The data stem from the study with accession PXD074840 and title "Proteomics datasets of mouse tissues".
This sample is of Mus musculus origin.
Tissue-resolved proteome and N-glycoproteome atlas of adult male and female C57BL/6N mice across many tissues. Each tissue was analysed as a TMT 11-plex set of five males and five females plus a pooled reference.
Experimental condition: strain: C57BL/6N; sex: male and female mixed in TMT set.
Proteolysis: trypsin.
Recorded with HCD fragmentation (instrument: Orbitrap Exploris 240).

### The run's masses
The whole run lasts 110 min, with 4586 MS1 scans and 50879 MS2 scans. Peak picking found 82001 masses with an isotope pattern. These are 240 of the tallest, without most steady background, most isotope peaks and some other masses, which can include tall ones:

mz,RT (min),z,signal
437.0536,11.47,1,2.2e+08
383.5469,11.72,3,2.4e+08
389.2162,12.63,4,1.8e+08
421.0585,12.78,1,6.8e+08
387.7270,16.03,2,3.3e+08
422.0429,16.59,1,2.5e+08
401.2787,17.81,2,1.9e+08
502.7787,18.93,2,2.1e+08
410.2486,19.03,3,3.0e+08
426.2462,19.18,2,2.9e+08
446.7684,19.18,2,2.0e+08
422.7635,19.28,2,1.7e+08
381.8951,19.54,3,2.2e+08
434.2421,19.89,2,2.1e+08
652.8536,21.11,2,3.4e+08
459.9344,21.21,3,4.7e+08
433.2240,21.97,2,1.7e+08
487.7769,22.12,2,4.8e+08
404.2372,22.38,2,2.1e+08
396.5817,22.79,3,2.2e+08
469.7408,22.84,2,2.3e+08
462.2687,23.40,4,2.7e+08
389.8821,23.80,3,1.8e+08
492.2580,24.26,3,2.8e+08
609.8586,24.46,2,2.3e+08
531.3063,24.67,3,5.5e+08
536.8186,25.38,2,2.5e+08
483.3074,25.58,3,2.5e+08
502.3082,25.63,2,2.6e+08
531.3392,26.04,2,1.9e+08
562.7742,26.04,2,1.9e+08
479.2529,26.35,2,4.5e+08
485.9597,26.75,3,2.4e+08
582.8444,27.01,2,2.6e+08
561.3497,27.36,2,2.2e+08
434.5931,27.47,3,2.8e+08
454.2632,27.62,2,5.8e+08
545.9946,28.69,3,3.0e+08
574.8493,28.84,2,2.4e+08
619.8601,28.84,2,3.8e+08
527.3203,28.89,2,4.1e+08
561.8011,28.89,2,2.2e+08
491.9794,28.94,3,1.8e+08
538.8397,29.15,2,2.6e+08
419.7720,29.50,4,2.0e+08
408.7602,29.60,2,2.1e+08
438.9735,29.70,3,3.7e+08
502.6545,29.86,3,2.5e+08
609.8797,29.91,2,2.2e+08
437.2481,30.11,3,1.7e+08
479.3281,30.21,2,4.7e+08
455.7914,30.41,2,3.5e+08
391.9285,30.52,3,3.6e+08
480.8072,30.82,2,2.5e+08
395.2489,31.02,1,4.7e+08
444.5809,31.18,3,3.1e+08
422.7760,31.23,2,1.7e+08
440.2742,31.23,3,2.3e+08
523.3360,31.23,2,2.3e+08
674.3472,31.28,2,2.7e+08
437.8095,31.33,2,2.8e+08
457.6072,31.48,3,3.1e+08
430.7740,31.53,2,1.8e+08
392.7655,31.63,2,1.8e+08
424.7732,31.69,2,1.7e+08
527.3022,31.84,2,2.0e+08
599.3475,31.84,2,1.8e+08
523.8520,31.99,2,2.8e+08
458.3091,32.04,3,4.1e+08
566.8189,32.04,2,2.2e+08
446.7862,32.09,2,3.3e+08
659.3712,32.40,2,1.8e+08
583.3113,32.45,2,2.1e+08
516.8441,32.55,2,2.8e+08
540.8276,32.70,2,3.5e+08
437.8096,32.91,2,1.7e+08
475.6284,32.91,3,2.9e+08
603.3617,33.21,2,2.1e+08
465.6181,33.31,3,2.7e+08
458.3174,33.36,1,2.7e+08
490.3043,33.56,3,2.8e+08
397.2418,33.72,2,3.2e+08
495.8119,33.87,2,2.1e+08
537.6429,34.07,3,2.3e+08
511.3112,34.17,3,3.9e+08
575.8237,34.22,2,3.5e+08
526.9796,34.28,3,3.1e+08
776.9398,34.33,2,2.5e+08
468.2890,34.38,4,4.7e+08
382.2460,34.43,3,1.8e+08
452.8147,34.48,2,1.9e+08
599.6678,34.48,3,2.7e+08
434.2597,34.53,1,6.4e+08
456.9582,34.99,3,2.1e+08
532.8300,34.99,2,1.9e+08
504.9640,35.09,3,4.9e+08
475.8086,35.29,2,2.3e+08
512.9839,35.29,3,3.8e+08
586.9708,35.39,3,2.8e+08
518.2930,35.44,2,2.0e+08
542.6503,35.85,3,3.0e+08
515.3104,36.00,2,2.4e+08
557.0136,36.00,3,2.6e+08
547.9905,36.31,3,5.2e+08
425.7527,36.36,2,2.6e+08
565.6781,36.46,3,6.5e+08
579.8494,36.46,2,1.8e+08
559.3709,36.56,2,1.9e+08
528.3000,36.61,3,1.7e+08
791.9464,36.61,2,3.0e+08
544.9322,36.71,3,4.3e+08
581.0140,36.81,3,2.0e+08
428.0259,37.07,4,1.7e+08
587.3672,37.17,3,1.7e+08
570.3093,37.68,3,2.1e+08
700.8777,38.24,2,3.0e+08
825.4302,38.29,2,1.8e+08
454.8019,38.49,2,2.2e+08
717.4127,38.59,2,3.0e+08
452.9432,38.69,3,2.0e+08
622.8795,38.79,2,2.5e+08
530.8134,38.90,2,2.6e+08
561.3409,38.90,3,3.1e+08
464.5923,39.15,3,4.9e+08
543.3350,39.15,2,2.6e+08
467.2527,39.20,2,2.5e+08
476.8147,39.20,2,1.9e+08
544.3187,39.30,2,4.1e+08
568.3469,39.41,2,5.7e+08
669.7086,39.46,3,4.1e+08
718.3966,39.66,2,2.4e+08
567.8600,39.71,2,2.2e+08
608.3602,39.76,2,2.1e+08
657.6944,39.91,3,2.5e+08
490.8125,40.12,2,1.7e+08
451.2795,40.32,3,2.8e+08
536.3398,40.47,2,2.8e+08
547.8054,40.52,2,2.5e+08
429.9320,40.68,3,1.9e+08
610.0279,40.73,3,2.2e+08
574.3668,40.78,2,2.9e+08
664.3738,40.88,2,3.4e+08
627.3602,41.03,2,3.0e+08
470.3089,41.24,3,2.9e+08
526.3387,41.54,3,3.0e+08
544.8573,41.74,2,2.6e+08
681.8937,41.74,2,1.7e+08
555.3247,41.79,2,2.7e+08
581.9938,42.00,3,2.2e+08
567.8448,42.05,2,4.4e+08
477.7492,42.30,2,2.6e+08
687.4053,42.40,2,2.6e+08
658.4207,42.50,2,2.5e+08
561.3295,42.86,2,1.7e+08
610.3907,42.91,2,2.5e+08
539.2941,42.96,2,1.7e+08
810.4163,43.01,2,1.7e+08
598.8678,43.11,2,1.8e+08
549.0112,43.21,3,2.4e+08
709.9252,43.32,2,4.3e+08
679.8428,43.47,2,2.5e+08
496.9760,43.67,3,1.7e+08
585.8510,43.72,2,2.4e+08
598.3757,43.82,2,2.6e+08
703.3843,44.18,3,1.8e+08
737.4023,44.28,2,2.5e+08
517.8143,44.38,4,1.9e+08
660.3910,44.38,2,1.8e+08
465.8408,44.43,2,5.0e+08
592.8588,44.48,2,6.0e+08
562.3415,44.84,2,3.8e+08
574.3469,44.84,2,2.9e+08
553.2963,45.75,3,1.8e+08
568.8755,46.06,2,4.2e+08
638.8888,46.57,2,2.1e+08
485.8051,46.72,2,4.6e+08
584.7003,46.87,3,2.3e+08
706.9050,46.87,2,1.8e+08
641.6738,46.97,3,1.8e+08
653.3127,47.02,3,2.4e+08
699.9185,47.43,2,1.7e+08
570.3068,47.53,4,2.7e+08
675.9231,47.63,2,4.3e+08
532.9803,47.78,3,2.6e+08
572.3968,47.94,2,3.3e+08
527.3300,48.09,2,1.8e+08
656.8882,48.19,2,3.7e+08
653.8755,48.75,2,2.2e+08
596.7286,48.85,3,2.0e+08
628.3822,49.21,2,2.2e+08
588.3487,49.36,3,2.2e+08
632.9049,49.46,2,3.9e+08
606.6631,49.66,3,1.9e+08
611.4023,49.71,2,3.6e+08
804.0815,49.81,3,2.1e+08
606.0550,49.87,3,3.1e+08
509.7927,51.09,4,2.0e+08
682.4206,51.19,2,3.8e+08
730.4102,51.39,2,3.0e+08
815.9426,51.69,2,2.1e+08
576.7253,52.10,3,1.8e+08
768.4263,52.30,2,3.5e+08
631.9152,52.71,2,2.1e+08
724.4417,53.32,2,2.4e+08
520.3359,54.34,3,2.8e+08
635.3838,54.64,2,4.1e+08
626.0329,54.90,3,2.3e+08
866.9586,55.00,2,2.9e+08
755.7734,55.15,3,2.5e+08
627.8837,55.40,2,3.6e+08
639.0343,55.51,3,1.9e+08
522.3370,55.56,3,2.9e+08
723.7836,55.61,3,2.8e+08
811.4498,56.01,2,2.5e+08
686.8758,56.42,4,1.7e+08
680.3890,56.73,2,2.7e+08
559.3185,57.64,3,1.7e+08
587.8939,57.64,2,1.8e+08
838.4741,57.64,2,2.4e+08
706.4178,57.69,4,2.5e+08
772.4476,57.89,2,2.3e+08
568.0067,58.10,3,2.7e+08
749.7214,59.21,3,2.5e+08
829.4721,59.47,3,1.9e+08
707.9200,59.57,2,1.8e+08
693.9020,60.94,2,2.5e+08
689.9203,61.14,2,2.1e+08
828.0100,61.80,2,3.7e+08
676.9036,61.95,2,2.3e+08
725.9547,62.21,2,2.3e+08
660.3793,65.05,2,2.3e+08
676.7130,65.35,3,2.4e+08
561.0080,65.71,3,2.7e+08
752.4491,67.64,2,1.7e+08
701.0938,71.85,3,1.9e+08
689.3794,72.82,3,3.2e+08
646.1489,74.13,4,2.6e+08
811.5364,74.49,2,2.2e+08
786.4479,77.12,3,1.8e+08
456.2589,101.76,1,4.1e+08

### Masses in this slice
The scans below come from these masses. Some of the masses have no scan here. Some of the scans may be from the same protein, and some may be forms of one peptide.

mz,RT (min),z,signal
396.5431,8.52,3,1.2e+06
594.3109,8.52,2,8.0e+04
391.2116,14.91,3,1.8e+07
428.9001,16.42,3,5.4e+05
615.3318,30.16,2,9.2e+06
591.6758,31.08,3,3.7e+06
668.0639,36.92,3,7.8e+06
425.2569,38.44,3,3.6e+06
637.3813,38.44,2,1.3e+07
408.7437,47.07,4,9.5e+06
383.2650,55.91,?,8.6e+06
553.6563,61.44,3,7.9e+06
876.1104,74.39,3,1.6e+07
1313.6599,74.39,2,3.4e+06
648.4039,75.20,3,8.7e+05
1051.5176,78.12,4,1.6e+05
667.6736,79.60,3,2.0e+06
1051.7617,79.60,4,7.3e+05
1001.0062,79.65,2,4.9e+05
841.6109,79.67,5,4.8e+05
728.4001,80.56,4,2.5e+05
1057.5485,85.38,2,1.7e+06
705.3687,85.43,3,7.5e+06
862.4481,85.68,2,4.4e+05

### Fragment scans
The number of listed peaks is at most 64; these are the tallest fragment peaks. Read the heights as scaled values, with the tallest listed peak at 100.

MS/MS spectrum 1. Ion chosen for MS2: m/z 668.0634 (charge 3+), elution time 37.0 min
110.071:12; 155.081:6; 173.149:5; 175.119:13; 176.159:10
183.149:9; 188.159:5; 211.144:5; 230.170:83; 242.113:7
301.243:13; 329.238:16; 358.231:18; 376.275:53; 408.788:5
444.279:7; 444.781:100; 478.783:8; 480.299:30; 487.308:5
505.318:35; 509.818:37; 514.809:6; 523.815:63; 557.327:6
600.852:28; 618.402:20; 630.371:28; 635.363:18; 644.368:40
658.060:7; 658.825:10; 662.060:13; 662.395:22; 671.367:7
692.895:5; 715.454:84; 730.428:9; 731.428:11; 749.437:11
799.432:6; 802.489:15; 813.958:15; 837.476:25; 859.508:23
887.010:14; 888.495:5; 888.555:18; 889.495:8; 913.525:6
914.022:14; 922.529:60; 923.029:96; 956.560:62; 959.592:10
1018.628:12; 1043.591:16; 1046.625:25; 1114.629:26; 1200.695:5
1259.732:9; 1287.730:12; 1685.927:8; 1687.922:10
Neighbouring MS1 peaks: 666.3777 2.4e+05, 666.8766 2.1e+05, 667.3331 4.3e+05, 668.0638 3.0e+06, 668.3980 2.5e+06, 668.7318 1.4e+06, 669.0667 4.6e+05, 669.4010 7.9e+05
Labelled peaks:
- 155.081: int. PG
- 183.149: int. PL-CO
- 211.144: int. PL
- 230.170: intact tag
- 242.113: int. SPG
- 301.243: a1
- 329.238: b1
- 358.231: y4^2+
- 376.275: y1
- 444.781: b4^2+
- 478.783: y7^2+
- 480.299: b5^2+
- 487.308: y2-H2O
- 505.318: y2
- 514.809: b6-H2O^2+
- 523.815: b6^2+
- 600.852: b8^2+
- 618.402: y3
- 635.363: b9-H2O^2+
- 644.368: b9^2+
- 662.060: precursor-H2O^3+
- 662.395: precursor-H2O^3+ isotope
- 692.895: b10^2+
- 715.454: y4
- 749.437: b11^2+
- 802.489: y5
- 813.958: b12^2+
- 837.476: y12^2+
- 859.508: y6
- 888.555: b4
- 956.560: y7
- 959.592: b5
- 1018.628: a6
- 1043.591: y8
- 1046.625: b6
- 1114.629: y9
- 1200.695: b8
- 1259.732: a9
- 1287.730: b9
What it could be:
1) [TMT6plex]-VSK[TMT6plex]DASPGSPLEK[TMT6plex] (confident, 99%)

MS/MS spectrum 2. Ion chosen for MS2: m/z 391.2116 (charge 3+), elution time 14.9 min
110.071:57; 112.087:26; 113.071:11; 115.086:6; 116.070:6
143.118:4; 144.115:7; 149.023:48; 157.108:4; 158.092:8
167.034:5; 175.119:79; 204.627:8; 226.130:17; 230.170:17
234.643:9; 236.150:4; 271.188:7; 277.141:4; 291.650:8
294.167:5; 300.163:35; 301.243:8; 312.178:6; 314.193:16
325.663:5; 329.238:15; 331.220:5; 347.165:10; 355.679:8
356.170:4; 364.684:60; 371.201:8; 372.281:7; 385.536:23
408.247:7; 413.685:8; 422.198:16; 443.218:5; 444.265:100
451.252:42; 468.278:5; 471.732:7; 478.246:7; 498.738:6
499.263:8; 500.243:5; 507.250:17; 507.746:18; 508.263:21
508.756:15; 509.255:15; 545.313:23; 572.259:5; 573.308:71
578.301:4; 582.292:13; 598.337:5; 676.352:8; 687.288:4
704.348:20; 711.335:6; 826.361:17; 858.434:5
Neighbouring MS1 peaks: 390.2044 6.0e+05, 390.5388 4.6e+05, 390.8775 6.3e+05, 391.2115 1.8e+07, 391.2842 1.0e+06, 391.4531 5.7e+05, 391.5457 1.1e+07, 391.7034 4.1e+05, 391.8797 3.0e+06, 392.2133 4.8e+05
Labelled peaks:
- 110.071: immonium H
- 112.087: immonium R-NH3
- 157.108: y1-H2O
- 158.092: y1-NH3
- 175.119: y1
- 226.130: y3-NH3^2+
- 230.170: intact tag
- 234.643: y3^2+
- 291.650: y4-NH3^2+
- 294.167: int. HR
- 300.163: y4^2+
- 301.243: a1
- 314.193: y2-NH3
- 329.238: b1
- 331.220: y2
- 355.679: y5-H2O^2+
- 356.170: y5-NH3^2+
- 364.684: y5^2+
- 385.536: precursor-NH3^3+
- 413.685: y6-NH3^2+
- 422.198: y6^2+
- 444.265: b2
- 451.252: y3-NH3
- 468.278: y3
- 545.313: a3
- 573.308: b3
- 582.292: y4-NH3
- 676.352: a4
- 704.348: b4
- 711.335: y5-NH3
- 826.361: y6-NH3
What it could be:
1) [TMT6plex]-VDEMHRR (confident, 99%)

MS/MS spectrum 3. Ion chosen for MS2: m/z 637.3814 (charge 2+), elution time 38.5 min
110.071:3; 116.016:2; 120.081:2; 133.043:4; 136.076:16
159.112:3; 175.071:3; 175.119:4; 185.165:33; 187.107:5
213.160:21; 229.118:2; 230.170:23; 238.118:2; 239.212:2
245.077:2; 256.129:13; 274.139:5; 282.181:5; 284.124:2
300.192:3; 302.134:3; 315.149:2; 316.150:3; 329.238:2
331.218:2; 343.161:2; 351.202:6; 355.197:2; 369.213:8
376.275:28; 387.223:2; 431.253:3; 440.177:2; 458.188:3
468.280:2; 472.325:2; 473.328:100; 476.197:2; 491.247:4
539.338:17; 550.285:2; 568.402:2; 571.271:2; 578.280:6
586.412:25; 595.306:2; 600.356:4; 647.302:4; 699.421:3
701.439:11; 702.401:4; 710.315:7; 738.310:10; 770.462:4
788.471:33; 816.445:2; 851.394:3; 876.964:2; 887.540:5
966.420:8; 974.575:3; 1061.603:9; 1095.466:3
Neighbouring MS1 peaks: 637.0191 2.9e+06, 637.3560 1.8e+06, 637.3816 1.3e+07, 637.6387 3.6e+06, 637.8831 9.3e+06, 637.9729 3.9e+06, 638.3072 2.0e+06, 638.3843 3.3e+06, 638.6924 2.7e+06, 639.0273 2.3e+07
Labelled peaks:
- 159.112: int. VS-CO
- 175.071: int. SS
- 185.165: a2
- 187.107: int. VS
- 213.160: b2
- 229.118: int. DL
- 230.170: intact tag
- 256.129: int. VSS-H2O
- 274.139: int. VSS
- 282.181: b3-H2O
- 284.124: int. VSD-H2O
- 300.192: b3
- 302.134: int. VSD
- 316.150: int. SDL
- 369.213: b4-H2O
- 376.275: y1
- 387.223: b4
- 468.280: b5-H2O
- 473.328: y2
- 568.402: y3-H2O
- 586.412: y3
- 701.439: y4
- 770.462: y5-H2O
- 788.471: y5
- 887.540: y6
- 974.575: y7
- 1061.603: y8
What it could be:
1) LVSSVSDLPK[TMT6plex] (confident, 99%)

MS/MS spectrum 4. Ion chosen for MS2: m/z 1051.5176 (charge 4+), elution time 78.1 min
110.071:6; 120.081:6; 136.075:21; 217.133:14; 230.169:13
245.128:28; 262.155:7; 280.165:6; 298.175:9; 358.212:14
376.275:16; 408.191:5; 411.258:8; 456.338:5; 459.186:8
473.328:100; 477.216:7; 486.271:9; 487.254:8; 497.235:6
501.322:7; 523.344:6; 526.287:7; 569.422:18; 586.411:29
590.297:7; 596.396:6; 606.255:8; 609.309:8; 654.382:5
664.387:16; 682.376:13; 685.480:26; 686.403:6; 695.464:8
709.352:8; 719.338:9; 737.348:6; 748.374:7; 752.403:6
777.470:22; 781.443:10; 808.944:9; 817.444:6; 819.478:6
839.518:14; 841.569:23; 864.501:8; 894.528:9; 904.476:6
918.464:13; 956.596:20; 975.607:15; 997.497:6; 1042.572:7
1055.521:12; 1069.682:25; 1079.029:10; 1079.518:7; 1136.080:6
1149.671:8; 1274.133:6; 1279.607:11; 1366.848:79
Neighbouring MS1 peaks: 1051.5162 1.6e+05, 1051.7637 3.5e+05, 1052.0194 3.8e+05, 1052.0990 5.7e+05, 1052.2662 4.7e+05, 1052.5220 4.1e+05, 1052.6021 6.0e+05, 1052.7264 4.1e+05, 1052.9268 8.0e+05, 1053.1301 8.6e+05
Labelled peaks:
- 110.071: immonium H
- 136.075: immonium Y
- 230.169: intact tag
- 473.328: a3
- 486.271: y5-NH3
- 501.322: b3
- 664.387: b4
- 777.470: b5
- 864.501: b6
- 918.464: y9
- 997.497: y19^2+
- 1055.521: y10
- 1079.029: y20^2+
- 1279.607: y12
What it could be:
1) [TMT6plex]-ASLYLSTNNGNMYTSSLYGC[Carbamidomethyl]LASLLSHHSAQELAGSR (probable, 90%)

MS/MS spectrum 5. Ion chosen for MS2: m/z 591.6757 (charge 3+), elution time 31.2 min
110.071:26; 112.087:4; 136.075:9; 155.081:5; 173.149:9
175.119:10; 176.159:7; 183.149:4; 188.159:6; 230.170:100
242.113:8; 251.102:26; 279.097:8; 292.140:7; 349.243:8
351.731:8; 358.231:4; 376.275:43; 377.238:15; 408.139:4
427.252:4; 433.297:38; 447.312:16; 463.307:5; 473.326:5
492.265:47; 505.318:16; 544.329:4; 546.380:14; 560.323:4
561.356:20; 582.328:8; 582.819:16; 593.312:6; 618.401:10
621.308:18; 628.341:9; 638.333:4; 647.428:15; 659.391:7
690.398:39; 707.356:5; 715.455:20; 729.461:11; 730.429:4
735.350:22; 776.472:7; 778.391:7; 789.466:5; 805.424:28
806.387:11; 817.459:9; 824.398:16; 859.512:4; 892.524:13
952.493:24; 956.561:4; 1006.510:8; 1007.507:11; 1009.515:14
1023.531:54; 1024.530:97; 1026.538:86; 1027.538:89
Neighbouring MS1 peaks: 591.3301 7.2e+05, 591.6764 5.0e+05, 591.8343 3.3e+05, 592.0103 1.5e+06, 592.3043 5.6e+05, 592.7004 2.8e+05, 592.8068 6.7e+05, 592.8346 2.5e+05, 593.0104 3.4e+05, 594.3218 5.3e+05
Against scan 1, this peptide measures about 229.16 Da lighter. Recurring here: that scan's y1, y2, y3, y4, y4^2+, y6 and y7. Shifted by that mass: that scan's b4 to 659.391, b5 to 730.429, b6 to 817.459.
Labelled peaks:
- 230.170: intact tag
- 358.231: y4^2+
- 376.275: y1
- 505.318: y2
- 618.401: y3
- 659.391: b4
- 715.455: y4
- 730.429: b5
- 789.466: a6
- 817.459: b6
- 859.512: y6
- 956.561: y7
What it could be:
1) VSK[TMT6plex]DASPGSPLEK[TMT6plex] (probable, 90%)

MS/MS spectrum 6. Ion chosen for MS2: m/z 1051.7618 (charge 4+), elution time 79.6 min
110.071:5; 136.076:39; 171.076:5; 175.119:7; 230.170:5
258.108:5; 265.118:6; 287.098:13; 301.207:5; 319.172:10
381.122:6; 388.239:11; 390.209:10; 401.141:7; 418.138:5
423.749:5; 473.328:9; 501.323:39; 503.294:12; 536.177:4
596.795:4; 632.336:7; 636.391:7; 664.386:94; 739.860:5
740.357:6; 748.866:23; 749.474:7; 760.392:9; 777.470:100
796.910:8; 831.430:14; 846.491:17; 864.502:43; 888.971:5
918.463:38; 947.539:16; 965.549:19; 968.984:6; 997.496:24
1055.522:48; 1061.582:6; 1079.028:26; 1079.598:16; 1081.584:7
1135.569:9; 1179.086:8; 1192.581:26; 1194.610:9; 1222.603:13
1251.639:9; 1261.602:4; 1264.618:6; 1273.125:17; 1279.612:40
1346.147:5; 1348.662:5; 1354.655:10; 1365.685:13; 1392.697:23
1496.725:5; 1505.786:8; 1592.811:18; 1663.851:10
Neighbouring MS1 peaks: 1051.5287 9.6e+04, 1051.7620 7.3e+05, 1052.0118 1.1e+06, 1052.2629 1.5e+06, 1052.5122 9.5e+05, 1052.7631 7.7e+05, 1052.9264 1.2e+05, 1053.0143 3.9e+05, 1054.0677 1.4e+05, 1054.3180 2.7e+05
Relative to scan 4, this peptide measures about 0.98 Da heavier. The peaks in common include scan 4's b4, b5, b6, y9, y10, y12, y19^2+ and y20^2+.
Labelled peaks:
- 110.071: immonium H
- 136.076: immonium Y
- 175.119: y1
- 230.170: intact tag
- 258.108: int. QE
- 265.118: int. YT
- 287.098: int. NN[Deamidated]G
- 301.207: b1
- 319.172: y3
- 381.122: int. YGC[Carbamidomethyl]
- 388.239: b2
- 390.209: y4
- 401.141: int. NN[Deamidated]GN
- 418.138: int. N[Deamidated]GNM
- 473.328: a3
- 501.323: b3
- 503.294: y5
- 596.795: y11^2+
- 632.336: y6
- 636.391: a4
- 664.386: b4
- 749.474: a5
- 760.392: y7
- 777.470: b5
- 796.910: y15^2+
- 831.430: y8
- 846.491: b6-H2O
- 864.502: b6
- 888.971: y17^2+
- 918.463: y9
- 947.539: b7-H2O
- 965.549: b7
- 968.984: y18^2+
- 997.496: y19^2+
- 1055.522: y10
- 1061.582: b8-H2O
- 1079.028: y20^2+
- 1079.598: b8
- 1135.569: y21^2+
- 1179.086: y22^2+
- 1192.581: y11
- 1194.610: b9
- 1222.603: y23^2+
- 1251.639: b10
- 1261.602: y12-H2O
- 1264.618: y24-NH3^2+
- 1273.125: y24^2+
- 1279.612: y12
- 1346.147: y25-NH3^2+
- 1348.662: b11-NH3
- 1354.655: y25^2+
- 1365.685: b11
- 1392.697: y13
- 1496.725: b12
- 1505.786: y14
- 1592.811: y15
- 1663.851: y16
What it could be:
1) [TMT6plex]-ASLYLSTNN[Deamidated]GNMYTSSLYGC[Carbamidomethyl]LASLLSHHSAQELAGSR (probable, 90%)

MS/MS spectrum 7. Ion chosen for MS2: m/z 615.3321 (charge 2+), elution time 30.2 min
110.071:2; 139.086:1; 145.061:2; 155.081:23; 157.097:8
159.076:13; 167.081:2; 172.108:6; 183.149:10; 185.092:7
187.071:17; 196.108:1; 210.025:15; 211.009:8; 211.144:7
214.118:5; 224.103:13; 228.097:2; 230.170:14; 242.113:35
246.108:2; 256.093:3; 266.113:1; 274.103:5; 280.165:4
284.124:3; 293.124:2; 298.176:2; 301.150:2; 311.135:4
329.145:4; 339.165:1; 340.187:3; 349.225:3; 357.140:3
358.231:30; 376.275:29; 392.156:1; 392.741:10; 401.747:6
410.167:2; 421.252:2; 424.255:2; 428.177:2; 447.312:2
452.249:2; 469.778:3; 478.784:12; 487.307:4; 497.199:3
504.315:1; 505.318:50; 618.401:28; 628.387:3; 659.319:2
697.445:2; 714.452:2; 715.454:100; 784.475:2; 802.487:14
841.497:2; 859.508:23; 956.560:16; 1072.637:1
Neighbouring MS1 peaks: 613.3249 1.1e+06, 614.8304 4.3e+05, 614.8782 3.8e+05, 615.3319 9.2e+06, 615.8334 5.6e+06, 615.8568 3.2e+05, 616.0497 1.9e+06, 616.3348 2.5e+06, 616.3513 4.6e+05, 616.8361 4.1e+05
Compared with scan 5, this peptide measures about 543.36 Da lighter. Shared peaks include scan 5's y1, y2, y3, y4, y6 and y7. Shifted by that mass: scan 5's b5 to 187.071 (b2 here), b6 to 274.103 (b3 here).
Labelled peaks:
- 145.061: int. GS
- 155.081: int. PG
- 157.097: int. SP-CO
- 159.076: a2
- 167.081: int. SP-H2O
- 183.149: int. PL-CO
- 185.092: int. SP
- 187.071: b2
- 211.144: int. PL
- 224.103: int. SPG-H2O
- 230.170: intact tag
- 242.113: int. SPG
- 246.108: a3
- 256.093: b3-H2O
- 274.103: b3
- 280.165: int. SPL-H2O
- 298.176: int. SPL
- 329.145: int. SPGS
- 339.165: int. PGSP
- 340.187: int. PLE
- 376.275: y1
- 392.741: y5-H2O^2+
- 401.747: y5^2+
- 410.167: b5-H2O
- 421.252: y6-H2O^2+
- 428.177: b5
- 452.249: int. PGSPL
- 469.778: y7-H2O^2+
- 478.784: y7^2+
- 487.307: y2-H2O
- 497.199: b6-H2O
- 505.318: y2
- 618.401: y3
- 697.445: y4-H2O
- 715.454: y4
- 784.475: y5-H2O
- 802.487: y5
- 841.497: y6-H2O
- 859.508: y6
- 956.560: y7
What it could be:
1) DASPGSPLEK[TMT6plex] (confident, 99%)

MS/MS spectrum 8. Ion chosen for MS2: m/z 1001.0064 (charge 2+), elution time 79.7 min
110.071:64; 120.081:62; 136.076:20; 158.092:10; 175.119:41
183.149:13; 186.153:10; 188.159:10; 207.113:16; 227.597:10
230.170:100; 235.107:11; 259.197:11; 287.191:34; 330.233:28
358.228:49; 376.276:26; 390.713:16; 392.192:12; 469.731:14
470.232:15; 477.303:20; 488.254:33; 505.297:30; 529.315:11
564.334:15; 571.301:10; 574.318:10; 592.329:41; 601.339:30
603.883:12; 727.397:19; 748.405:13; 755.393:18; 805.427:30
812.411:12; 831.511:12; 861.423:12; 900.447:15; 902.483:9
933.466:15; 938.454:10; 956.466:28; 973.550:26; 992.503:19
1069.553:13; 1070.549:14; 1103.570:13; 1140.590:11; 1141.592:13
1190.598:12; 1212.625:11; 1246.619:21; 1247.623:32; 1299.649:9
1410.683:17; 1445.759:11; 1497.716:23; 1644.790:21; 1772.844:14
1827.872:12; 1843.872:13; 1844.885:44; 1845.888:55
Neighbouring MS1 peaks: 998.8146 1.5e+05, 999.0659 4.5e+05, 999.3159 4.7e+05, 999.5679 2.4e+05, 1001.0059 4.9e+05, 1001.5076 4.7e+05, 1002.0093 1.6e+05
Labelled peaks:
- 120.081: immonium F
- 136.076: immonium Y
- 158.092: y1-NH3
- 175.119: y1
- 230.170: intact tag
- 259.197: a1
- 287.191: b1
- 330.233: a2
- 358.228: b2
- 392.192: y3-NH3
- 477.303: a3
- 505.297: b3
- 564.334: a4
- 574.318: b4-H2O
- 592.329: b4
- 727.397: a5
- 755.393: b5
- 812.411: b6
- 861.423: y7
- 938.454: b8-H2O
- 956.466: b8
- 1069.553: b9
- 1070.549: b9 isotope
- 1140.590: b10
- 1141.592: b10 isotope
- 1246.619: y12
- 1247.623: y12 isotope
What it could be:
1) [TMT6plex]-GAFSYGSGLAASFFSFR (confident, 99%)

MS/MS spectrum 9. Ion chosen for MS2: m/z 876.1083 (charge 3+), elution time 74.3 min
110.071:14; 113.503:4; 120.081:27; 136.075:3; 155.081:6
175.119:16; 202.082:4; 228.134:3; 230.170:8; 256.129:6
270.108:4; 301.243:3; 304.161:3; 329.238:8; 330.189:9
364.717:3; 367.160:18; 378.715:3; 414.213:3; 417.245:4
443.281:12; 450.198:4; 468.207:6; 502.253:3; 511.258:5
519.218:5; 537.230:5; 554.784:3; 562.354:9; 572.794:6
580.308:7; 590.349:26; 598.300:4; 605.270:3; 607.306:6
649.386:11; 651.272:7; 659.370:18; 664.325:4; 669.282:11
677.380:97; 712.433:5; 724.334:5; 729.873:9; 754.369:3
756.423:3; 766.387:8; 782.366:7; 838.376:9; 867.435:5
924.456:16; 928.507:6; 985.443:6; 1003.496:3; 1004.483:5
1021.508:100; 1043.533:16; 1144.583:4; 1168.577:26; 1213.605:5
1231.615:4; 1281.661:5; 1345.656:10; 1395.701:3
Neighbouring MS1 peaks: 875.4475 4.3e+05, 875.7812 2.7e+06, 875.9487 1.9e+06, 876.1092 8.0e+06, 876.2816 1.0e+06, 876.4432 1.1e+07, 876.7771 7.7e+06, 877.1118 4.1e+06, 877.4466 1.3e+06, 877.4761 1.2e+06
Labelled peaks:
- 120.081: immonium F
- 136.075: immonium Y
- 155.081: int. PG
- 175.119: y1
- 202.082: int. SN
- 228.134: int. NL
- 230.170: intact tag
- 256.129: int. PGT
- 270.108: int. PGD
- 301.243: a1
- 304.161: y2
- 329.238: b1
- 367.160: int. PPGD
- 417.245: y3
- 443.281: b2
- 468.207: int. PPGDT
- 502.253: y8-H2O^2+
- 511.258: y8^2+
- 562.354: a3
- 580.308: y4
- 590.349: b3
- 605.270: int. PGTWY
- 649.386: a4
- 659.370: b4-H2O
- 677.380: b4
- 756.423: b5-H2O
- 766.387: y5
- 867.435: y6
- 924.456: y7
- 928.507: b7
- 1003.496: y8-H2O
- 1004.483: y8-NH3
- 1021.508: y8
- 1043.533: b8
- 1144.583: b9
- 1168.577: y9
- 1213.605: b10-H2O
- 1231.615: b10
- 1281.661: y10
- 1345.656: b11
- 1395.701: y11
What it could be:
1) [TMT6plex]-VNFSPPGDTSNLFPGTWYLER (confident, 99%)

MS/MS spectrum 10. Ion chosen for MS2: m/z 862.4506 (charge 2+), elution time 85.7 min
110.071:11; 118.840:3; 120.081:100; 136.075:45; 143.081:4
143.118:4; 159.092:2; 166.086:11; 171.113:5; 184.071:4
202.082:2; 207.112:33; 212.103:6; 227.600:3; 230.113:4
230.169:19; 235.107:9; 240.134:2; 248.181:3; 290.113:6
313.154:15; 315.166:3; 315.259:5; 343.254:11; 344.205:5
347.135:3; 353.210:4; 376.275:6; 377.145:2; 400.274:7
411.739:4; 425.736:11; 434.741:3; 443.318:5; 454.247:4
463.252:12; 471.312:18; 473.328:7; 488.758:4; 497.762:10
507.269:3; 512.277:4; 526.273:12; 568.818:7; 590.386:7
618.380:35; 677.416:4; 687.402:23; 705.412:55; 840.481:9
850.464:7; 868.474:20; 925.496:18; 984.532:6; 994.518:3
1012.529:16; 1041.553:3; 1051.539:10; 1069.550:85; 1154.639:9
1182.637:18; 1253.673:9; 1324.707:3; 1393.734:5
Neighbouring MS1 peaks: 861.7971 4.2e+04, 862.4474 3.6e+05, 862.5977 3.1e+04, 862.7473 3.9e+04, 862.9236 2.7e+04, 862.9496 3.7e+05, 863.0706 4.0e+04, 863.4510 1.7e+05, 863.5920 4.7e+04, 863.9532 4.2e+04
Labelled peaks:
- 120.081: immonium F
- 136.075: immonium Y
- 143.081: int. AA
- 143.118: int. GL-CO
- 166.086: y1
- 171.113: int. GL
- 184.071: int. GSG-H2O
- 202.082: int. GSG
- 207.112: int. FS-CO
- 212.103: int. AAS-H2O
- 230.113: int. AAS
- 230.169: intact tag
- 235.107: int. FS
- 313.154: y2
- 315.166: int. GSGL
- 315.259: a1
- 343.254: b1
- 400.274: b2
- 443.318: a3
- 471.312: b3
- 590.386: a4
- 618.380: b4
- 677.416: a5
- 687.402: b5-H2O
- 705.412: b5
- 840.481: a6
- 850.464: b6-H2O
- 868.474: b6
- 925.496: b7
- 984.532: a8
- 994.518: b8-H2O
- 1012.529: b8
- 1041.553: a9
- 1051.539: b9-H2O
- 1069.550: b9
- 1154.639: a10
- 1182.637: b10
- 1253.673: b11
- 1324.707: b12
- 1393.734: b13-H2O
What it could be:
1) [TMT6plex]-IGAFSYGSGLAASFF (confident, 99%)

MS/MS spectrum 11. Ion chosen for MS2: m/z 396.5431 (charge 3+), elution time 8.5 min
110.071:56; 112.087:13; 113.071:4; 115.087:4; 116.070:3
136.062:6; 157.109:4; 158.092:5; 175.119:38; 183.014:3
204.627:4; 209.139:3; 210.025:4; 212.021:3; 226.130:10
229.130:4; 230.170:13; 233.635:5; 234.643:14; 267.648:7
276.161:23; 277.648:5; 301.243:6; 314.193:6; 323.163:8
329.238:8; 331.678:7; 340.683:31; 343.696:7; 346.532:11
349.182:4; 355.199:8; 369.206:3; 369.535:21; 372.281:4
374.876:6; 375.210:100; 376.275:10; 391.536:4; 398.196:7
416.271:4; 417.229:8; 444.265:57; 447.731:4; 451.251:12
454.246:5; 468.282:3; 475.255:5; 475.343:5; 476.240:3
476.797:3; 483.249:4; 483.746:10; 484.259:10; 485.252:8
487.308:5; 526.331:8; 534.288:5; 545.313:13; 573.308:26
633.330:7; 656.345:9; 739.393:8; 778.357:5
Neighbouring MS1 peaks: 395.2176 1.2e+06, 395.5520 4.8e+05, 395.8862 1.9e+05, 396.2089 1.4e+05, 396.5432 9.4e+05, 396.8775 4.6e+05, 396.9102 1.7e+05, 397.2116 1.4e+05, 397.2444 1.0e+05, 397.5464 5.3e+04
Relative to scan 2, the neutral mass is about 15.99 Da heavier. Shared peaks include scan 2's b1, b2, b3, y1, y3 and y3^2+.
Labelled peaks:
- 110.071: immonium H
- 112.087: immonium R-NH3
- 157.109: y1-H2O
- 158.092: y1-NH3
- 175.119: y1
- 226.130: y3-NH3^2+
- 230.170: intact tag
- 234.643: y3^2+
- 301.243: a1
- 314.193: y2-NH3
- 329.238: b1
- 375.210: precursor-CH4SO^3+
- 416.271: a2
- 444.265: b2
- 451.251: y3-NH3
- 468.282: y3
- 545.313: a3
- 573.308: b3
- 656.345: b4-CH4SO
What it could be:
1) [TMT6plex]-VDEM[Oxidation]HRR (probable, 90%)

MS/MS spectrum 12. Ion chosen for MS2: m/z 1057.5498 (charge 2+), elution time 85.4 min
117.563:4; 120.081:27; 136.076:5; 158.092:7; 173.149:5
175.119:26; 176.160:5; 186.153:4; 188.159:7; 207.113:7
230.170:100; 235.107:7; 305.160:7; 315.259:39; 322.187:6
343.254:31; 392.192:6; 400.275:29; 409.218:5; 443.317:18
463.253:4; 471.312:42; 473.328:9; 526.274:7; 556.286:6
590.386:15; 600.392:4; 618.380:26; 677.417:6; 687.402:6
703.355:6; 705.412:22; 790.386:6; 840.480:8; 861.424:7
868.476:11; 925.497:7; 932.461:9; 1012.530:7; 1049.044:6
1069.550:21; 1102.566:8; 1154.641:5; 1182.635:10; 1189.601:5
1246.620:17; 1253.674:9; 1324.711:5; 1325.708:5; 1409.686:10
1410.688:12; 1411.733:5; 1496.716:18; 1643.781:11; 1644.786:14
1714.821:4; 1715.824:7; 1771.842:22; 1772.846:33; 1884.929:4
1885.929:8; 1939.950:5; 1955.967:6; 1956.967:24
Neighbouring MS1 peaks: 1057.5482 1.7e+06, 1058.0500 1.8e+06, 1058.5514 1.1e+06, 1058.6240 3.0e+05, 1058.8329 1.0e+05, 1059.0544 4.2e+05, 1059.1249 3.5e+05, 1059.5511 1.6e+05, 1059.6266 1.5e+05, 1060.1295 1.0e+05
Compared with scan 8, the neutral mass is about 113.09 Da heavier. The peaks in common include scan 8's y1, y7 and y12. Moved by the same mass: that scan's b1 to 400.275 (b2 here), b2 to 471.312 (b3 here), b3 to 618.380 (b4 here), b4 to 705.412 (b5 here), b5 to 868.476 (b6 here).
Labelled peaks:
- 120.081: immonium F
- 136.076: immonium Y
- 158.092: y1-NH3
- 175.119: y1
- 207.113: int. FS-CO
- 230.170: intact tag
- 235.107: int. FS
- 305.160: y2-NH3
- 315.259: a1
- 322.187: y2
- 343.254: b1
- 392.192: y3-NH3
- 400.275: b2
- 409.218: y3
- 443.317: a3
- 471.312: b3
- 556.286: y4
- 590.386: a4
- 618.380: b4
- 677.417: a5
- 687.402: b5-H2O
- 703.355: y5
- 705.412: b5
- 790.386: y6
- 840.480: a6
- 861.424: y7
- 868.476: b6
- 925.497: b7
- 932.461: y8
- 1012.530: b8
- 1049.044: precursor-NH3^2+
- 1069.550: b9
- 1102.566: y10
- 1154.641: a10
- 1182.635: b10
- 1189.601: y11
- 1246.620: y12
- 1253.674: b11
- 1324.711: b12
- 1325.708: b12 isotope
- 1409.686: y13
- 1410.688: y13 isotope
- 1411.733: b13
- 1496.716: y14
- 1643.781: y15
- 1644.786: y15 isotope
- 1714.821: y16
- 1715.824: y16 isotope
- 1771.842: y17
- 1772.846: y17 isotope
What it could be:
1) [TMT6plex]-IGAFSYGSGLAASFFSFR (confident, 99%)

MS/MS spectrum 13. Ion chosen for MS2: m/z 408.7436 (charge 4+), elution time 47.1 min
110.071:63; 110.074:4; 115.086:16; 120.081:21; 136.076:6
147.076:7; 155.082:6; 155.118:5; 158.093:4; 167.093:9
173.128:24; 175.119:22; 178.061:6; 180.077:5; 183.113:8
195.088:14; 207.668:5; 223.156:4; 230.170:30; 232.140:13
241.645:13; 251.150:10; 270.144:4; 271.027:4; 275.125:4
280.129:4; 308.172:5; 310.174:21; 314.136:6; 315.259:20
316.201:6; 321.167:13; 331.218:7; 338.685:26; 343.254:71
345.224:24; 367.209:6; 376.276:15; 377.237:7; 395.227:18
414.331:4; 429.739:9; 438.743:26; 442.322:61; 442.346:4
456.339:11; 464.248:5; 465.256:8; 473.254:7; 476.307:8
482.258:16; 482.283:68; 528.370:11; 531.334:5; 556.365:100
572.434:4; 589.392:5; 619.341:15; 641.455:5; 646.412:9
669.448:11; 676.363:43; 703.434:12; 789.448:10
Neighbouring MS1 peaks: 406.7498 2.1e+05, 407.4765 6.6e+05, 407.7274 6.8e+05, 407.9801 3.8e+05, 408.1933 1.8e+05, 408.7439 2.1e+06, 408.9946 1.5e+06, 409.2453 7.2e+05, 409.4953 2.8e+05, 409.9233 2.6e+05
Labelled peaks:
- 110.071: immonium H
- 158.093: y1-NH3
- 167.093: int. GH-CO
- 175.119: y1
- 195.088: int. GH
- 223.156: int. HL-CO
- 230.170: intact tag
- 232.140: y2
- 241.645: y4^2+
- 251.150: int. HL
- 275.125: int. HH
- 308.172: int. LGH
- 310.174: y5^2+
- 315.259: a1
- 338.685: y6^2+
- 343.254: b1
- 345.224: y3
- 395.227: y7^2+
- 414.331: a2
- 429.739: y8-H2O^2+
- 438.743: y8^2+
- 442.322: b2
- 465.256: y4-NH3
- 473.254: y9-H2O^2+
- 482.258: y9^2+
- 482.283: y4
- 528.370: a3
- 556.365: b3
- 619.341: y5
- 641.455: a4
- 669.448: b4
- 676.363: y6
- 789.448: y7
What it could be:
1) [TMT6plex]-IVNLSSLGHHLGR (confident, 99%)

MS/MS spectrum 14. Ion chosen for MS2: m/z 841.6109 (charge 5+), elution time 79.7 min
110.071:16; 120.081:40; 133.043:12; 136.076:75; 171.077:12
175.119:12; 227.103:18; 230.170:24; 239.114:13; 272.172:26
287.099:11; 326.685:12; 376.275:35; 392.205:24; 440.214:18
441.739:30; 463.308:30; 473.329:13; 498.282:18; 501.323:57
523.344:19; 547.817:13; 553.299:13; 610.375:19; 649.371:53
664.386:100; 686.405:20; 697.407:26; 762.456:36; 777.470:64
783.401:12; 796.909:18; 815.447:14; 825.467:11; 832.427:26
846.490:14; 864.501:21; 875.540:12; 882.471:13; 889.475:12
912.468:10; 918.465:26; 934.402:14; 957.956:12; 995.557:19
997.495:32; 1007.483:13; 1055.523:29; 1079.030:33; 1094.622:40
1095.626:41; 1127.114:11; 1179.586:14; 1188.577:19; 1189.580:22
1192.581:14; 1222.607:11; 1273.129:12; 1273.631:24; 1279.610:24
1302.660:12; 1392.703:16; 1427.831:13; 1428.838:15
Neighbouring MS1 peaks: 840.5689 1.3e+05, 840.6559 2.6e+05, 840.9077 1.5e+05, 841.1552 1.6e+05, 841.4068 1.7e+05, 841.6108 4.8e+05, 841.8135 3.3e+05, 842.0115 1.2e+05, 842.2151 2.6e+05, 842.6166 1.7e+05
The same neutral mass as scan 6, in a different charge state and at about the same time. Recurring here: that scan's y11, y12, y13, y15^2+, y19^2+, y20^2+, y23^2+ and y24^2+.
Labelled peaks:
- 110.071: immonium H
- 133.043: immonium C(cam)
- 136.076: immonium Y
- 175.119: y1
- 230.170: intact tag
- 287.099: int. NN[Deamidated]G
- 473.329: a3
- 501.323: b3
- 664.386: b4
- 777.470: b5
- 796.909: y15^2+
- 832.427: y16^2+
- 846.490: b6-H2O
- 864.501: b6
- 918.465: y9
- 997.495: y19^2+
- 1055.523: y10
- 1079.030: y20^2+
- 1192.581: y11
- 1222.607: y23^2+
- 1273.129: y24^2+
- 1273.631: y24^2+ isotope
- 1279.610: y12
- 1392.703: y13
What it could be:
1) [TMT6plex]-ASLYLSTNN[Deamidated]GNMYTSSLYGC[Carbamidomethyl]LASLLSHHSAQELAGSR (likely, 70%)
2) [TMT6plex]-ASLYLSTN[Deamidated]NGNMYTSSLYGC[Carbamidomethyl]LASLLSHHSAQELAGSR (unlikely, 10%)
3) [TMT6plex]-ASLYLSTNNGN[Deamidated]MYTSSLYGC[Carbamidomethyl]LASLLSHHSAQELAGSR (unlikely, 10%)

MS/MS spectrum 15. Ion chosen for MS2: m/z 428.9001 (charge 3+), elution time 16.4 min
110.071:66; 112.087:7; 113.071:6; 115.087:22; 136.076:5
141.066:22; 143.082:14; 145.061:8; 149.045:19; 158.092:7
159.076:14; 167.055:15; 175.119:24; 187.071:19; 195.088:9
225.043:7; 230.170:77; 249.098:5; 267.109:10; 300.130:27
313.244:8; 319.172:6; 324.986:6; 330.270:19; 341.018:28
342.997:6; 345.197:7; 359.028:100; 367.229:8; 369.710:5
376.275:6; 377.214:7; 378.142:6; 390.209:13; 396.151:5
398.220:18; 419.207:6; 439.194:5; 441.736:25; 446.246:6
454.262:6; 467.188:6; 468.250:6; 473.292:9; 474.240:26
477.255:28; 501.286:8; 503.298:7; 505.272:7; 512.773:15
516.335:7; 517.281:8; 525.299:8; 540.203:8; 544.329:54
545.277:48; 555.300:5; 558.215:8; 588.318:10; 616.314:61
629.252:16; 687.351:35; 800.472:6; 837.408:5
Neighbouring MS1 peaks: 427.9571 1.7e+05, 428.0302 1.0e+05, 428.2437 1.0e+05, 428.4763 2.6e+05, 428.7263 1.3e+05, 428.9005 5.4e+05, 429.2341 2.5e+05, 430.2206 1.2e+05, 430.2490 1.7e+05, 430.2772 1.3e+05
Against scan 6, this peptide measures about 2919.34 Da lighter. Recurring here: scan 6's y1, y3, y4 and y5.
Labelled peaks:
- 110.071: immonium H
- 112.087: immonium R-NH3
- 158.092: y1-NH3
- 175.119: y1
- 230.170: intact tag
- 319.172: y3
- 367.229: b1
- 390.209: y4
- 454.262: b2
- 503.298: y5
- 525.299: b3
What it could be:
1) [TMT6plex]-HSAQELAGSR (probable, 90%)

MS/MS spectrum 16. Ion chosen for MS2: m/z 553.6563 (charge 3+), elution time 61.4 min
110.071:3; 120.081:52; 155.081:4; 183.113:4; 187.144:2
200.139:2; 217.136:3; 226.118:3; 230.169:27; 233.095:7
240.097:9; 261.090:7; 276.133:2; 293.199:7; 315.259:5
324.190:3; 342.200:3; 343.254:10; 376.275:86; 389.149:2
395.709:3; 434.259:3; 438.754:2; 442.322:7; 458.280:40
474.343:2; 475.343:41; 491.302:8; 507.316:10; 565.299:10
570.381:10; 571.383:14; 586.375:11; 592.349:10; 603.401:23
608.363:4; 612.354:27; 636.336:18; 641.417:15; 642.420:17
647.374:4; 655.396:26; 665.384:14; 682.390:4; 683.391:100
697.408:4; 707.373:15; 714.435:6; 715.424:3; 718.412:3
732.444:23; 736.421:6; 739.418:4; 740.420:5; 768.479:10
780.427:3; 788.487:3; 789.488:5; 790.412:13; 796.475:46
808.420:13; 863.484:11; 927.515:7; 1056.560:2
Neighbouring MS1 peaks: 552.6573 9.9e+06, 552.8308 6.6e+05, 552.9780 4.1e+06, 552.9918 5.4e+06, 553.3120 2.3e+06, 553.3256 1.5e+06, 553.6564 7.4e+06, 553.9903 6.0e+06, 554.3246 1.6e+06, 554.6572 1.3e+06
Labelled peaks:
- 155.081: int. PG
- 226.118: int. PGA
- 230.169: intact tag
- 233.095: int. ME-CO
- 261.090: int. ME
- 315.259: a1
- 343.254: b1
- 376.275: y1
- 389.149: int. MEQ
- 458.280: b2
- 475.343: y2
- 586.375: y3-NH3
- 603.401: y3
- 612.354: b4
- 655.396: a5
- 665.384: b5-H2O
- 683.391: b5
- 714.435: y4-H2O
- 732.444: y4
- 768.479: a6
- 796.475: b6
- 863.484: y5
- 927.515: b7
- 1056.560: b8
What it could be:
1) [TMT6plex]-LDPGAIMEQVK[TMT6plex] (confident, 99%)

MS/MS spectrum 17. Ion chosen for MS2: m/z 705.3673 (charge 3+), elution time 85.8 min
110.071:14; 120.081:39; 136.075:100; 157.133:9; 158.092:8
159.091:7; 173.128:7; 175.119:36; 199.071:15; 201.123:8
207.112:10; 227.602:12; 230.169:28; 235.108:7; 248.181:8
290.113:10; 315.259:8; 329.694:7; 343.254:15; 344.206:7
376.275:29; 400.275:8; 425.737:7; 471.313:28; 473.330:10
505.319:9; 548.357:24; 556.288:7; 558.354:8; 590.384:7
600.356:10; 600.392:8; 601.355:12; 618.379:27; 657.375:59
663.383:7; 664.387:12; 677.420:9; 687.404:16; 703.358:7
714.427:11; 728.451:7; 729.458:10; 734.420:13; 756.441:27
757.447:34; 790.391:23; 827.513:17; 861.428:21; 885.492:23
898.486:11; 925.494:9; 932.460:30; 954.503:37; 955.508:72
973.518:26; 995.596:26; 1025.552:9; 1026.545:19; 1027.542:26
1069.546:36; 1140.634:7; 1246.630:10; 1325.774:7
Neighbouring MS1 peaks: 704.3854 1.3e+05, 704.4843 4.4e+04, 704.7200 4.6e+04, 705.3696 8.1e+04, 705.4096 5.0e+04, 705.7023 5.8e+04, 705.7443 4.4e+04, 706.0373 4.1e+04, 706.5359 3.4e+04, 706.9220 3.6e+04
Same neutral mass as scan 12, in a different charge state and at about the same time. Shared peaks include that scan's b9, y1, y4, y5, y6, y7, y8 and y12.
Labelled peaks:
- 120.081: immonium F
- 136.075: immonium Y
- 158.092: y1-NH3
- 175.119: y1
- 230.169: intact tag
- 315.259: a1
- 343.254: b1
- 400.275: b2
- 471.313: b3
- 556.288: y4
- 590.384: a4
- 618.379: b4
- 687.404: b5-H2O
- 703.358: y5
- 790.391: y6
- 861.428: y7
- 925.494: b7
- 932.460: y8
- 1027.542: y9-H2O
- 1069.546: b9
- 1246.630: y12
What it could be:
1) [TMT6plex]-IGAFSYGSGLAASFFSFR (confident, 99%)
Probable second peptide in the scan: [TMT6plex]-IQEGVESLAGYADIFLR (3+, m/z 704.05): y4 548.357, b3 600.356, b4 657.375, y5 663.383, y6 734.420, b5 756.441, b6 885.492, y8 954.503

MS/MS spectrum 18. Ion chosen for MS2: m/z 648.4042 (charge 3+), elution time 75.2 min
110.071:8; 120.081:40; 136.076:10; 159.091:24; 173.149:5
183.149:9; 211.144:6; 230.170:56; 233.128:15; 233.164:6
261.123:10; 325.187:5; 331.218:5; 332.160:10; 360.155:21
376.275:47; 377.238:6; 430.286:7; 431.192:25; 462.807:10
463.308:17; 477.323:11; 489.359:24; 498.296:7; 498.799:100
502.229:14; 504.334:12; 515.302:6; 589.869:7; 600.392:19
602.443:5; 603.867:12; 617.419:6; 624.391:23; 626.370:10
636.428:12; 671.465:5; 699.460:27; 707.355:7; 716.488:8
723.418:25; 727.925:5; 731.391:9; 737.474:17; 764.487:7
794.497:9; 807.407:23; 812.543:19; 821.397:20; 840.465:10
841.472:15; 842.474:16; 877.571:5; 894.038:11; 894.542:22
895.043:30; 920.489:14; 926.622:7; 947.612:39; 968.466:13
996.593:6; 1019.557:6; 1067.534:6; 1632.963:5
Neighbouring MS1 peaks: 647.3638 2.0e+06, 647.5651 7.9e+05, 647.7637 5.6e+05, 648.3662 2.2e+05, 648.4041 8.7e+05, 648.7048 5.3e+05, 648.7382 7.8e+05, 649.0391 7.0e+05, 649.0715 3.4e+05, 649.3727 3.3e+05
Labelled peaks:
- 120.081: immonium F
- 230.170: intact tag
- 376.275: y1
- 377.238: b1
- 489.359: y2
- 498.799: b4^2+
- 603.867: b6^2+
- 636.428: y3
- 727.925: b8^2+
- 737.474: y4
- 947.612: y6
- 996.593: b4
What it could be:
1) [TMT6plex]-FFK[TMT6plex]DPLTFLK[TMT6plex] (confident, 99%)
Probable second peptide in the scan: [TMT6plex]-TFNDNFVLFLQK[TMT6plex] (3+, m/z 648.71): y2 504.334, y3 617.419, b4 707.355, y4 764.487, b5 821.397, y5 877.571, b6 968.466, b7 1067.534

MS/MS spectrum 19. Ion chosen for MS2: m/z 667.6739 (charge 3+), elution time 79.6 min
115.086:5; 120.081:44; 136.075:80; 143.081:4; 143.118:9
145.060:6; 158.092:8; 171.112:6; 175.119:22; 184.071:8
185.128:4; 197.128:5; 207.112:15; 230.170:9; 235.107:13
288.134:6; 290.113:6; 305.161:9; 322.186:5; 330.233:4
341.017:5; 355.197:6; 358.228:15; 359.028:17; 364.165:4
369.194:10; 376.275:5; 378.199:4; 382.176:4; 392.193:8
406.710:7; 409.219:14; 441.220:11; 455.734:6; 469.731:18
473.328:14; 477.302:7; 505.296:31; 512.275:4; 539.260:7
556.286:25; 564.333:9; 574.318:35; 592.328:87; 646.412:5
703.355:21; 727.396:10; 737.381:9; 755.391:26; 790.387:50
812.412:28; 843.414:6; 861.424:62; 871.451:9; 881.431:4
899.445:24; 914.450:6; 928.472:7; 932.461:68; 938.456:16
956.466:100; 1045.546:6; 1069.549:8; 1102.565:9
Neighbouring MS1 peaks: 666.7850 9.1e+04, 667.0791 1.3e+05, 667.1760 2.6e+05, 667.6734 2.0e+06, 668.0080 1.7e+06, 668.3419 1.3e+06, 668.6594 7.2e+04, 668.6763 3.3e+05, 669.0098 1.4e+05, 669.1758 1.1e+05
Same neutral mass as scan 8, in a different charge state and at about the same time. The peaks in common include that scan's b3, b4, b5, b6, b8, b9, y1 and y7.
Labelled peaks:
- 115.086: int. AA-CO
- 120.081: immonium F
- 136.075: immonium Y
- 143.081: int. AA
- 143.118: int. GL-CO
- 145.060: int. GS
- 158.092: y1-NH3
- 171.112: int. GL
- 175.119: y1
- 185.128: int. LA
- 207.112: int. FS-CO
- 230.170: intact tag
- 235.107: int. FS
- 305.161: y2-NH3
- 322.186: y2
- 330.233: a2
- 358.228: b2
- 364.165: int. SFF-H2O
- 382.176: int. SFF
- 392.193: y3-NH3
- 409.219: y3
- 477.302: a3
- 505.296: b3
- 539.260: y4-NH3
- 556.286: y4
- 564.333: a4
- 574.318: b4-H2O
- 592.328: b4
- 703.355: y5
- 727.396: a5
- 737.381: b5-H2O
- 755.391: b5
- 790.387: y6
- 812.412: b6
- 843.414: y7-H2O
- 861.424: y7
- 871.451: a7
- 881.431: b7-H2O
- 899.445: b7
- 914.450: y8-H2O
- 928.472: a8
- 932.461: y8
- 938.456: b8-H2O
- 956.466: b8
- 1045.546: y9
- 1069.549: b9
- 1102.565: y10
What it could be:
1) [TMT6plex]-GAFSYGSGLAASFFSFR (confident, 99%)

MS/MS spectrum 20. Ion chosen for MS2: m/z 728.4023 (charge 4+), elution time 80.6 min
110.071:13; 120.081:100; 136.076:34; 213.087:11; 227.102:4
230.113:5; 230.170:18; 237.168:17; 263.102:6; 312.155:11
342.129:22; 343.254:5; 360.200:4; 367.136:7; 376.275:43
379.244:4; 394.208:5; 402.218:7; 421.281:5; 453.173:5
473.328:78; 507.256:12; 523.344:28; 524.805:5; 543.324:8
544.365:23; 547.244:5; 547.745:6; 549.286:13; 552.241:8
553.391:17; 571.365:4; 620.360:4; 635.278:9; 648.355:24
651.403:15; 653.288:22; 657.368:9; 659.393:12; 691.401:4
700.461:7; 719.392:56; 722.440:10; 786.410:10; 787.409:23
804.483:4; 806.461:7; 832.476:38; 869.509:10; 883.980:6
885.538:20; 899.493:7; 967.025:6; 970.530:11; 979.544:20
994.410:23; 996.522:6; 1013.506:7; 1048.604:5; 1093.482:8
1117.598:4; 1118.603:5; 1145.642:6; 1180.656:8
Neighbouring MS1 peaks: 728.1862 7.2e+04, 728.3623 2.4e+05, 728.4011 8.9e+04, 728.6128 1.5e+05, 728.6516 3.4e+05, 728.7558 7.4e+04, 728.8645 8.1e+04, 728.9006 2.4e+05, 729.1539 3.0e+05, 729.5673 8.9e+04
Labelled peaks:
- 110.071: immonium H
- 120.081: immonium F
- 213.087: int. DP
- 227.102: int. PE
- 230.170: intact tag
- 237.168: y2^2+
- 263.102: int. DF
- 342.129: int. DPE
- 367.136: int. HND
- 376.275: y1
- 402.218: b2
- 421.281: int. PPLI
- 473.328: y2
- 544.365: y3
- 549.286: b3
- 620.360: a4
- 648.355: b4
- 659.393: y4
- 691.401: a5
- 719.392: b5
- 804.483: a6
- 806.461: y5
- 832.476: b6
- 979.544: b7
- 996.522: b16^2+
- 1117.598: b18-H2O^2+
- 1145.642: y8
What it could be:
1) [TMT6plex]-GDFVALFPPLIHNDPEIFDAPK[TMT6plex] (confident, 99%)

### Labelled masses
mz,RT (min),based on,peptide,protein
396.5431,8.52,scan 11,[TMT6plex]-VDEM[Oxidation]HRR,Hmgcs2
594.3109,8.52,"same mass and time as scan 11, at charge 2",[TMT6plex]-VDEM[Oxidation]HRR,Hmgcs2
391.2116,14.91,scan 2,[TMT6plex]-VDEMHRR,Hmgcs2
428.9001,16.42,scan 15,[TMT6plex]-HSAQELAGSR,Hmgcs2
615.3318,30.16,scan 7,DASPGSPLEK[TMT6plex],Hmgcs2
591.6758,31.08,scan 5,VSK[TMT6plex]DASPGSPLEK[TMT6plex],Hmgcs2
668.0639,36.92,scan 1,[TMT6plex]-VSK[TMT6plex]DASPGSPLEK[TMT6plex],Hmgcs2
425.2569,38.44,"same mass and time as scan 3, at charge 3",LVSSVSDLPK[TMT6plex],Hmgcs2
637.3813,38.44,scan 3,LVSSVSDLPK[TMT6plex],Hmgcs2
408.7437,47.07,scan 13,[TMT6plex]-IVNLSSLGHHLGR,Rdh11
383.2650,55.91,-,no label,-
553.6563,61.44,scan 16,[TMT6plex]-LDPGAIMEQVK[TMT6plex],Timm13
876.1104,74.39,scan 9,[TMT6plex]-VNFSPPGDTSNLFPGTWYLER,Hmgcs2
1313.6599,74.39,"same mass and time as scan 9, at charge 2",[TMT6plex]-VNFSPPGDTSNLFPGTWYLER,Hmgcs2
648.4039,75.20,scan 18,[TMT6plex]-FFK[TMT6plex]DPLTFLK[TMT6plex],Cyp7b1
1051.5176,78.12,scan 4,[TMT6plex]-ASLYLSTNNGNMYTSSLYGC[Carbamidomethyl]LASLLSHHSAQELAGSR,Hmgcs2
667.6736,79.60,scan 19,[TMT6plex]-GAFSYGSGLAASFFSFR,Hmgcs2
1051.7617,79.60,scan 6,[TMT6plex]-ASLYLSTNN[Deamidated]GNMYTSSLYGC[Carbamidomethyl]LASLLSHHSAQELAGSR,Hmgcs2
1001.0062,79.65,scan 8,[TMT6plex]-GAFSYGSGLAASFFSFR,Hmgcs2
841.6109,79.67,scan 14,[TMT6plex]-ASLYLSTNN[Deamidated]GNMYTSSLYGC[Carbamidomethyl]LASLLSHHSAQELAGSR (uncertain),Hmgcs2
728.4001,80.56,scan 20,[TMT6plex]-GDFVALFPPLIHNDPEIFDAPK[TMT6plex],Cyp7b1
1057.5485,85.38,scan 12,[TMT6plex]-IGAFSYGSGLAASFFSFR,Hmgcs2
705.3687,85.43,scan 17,[TMT6plex]-IGAFSYGSGLAASFFSFR,Hmgcs2
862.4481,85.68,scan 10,[TMT6plex]-IGAFSYGSGLAASFF,Hmgcs2

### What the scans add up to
- Scans 1, 2, 3, 4, 5, 6, 7, 8, 9, 10, 11, 12, 14, 15, 17 and 19: 10 peptides of Hydroxymethylglutaryl-CoA synthase, mitochondrial (Hmgcs2, P54869). These scans cover residues 370-447 and 474-501 of its 508 residues.
- Scans 18 and 20: 2 peptides of Cytochrome P450 7B1 (Cyp7b1, Q60991). These scans cover residues 60-69 and 388-409 of its 507 residues.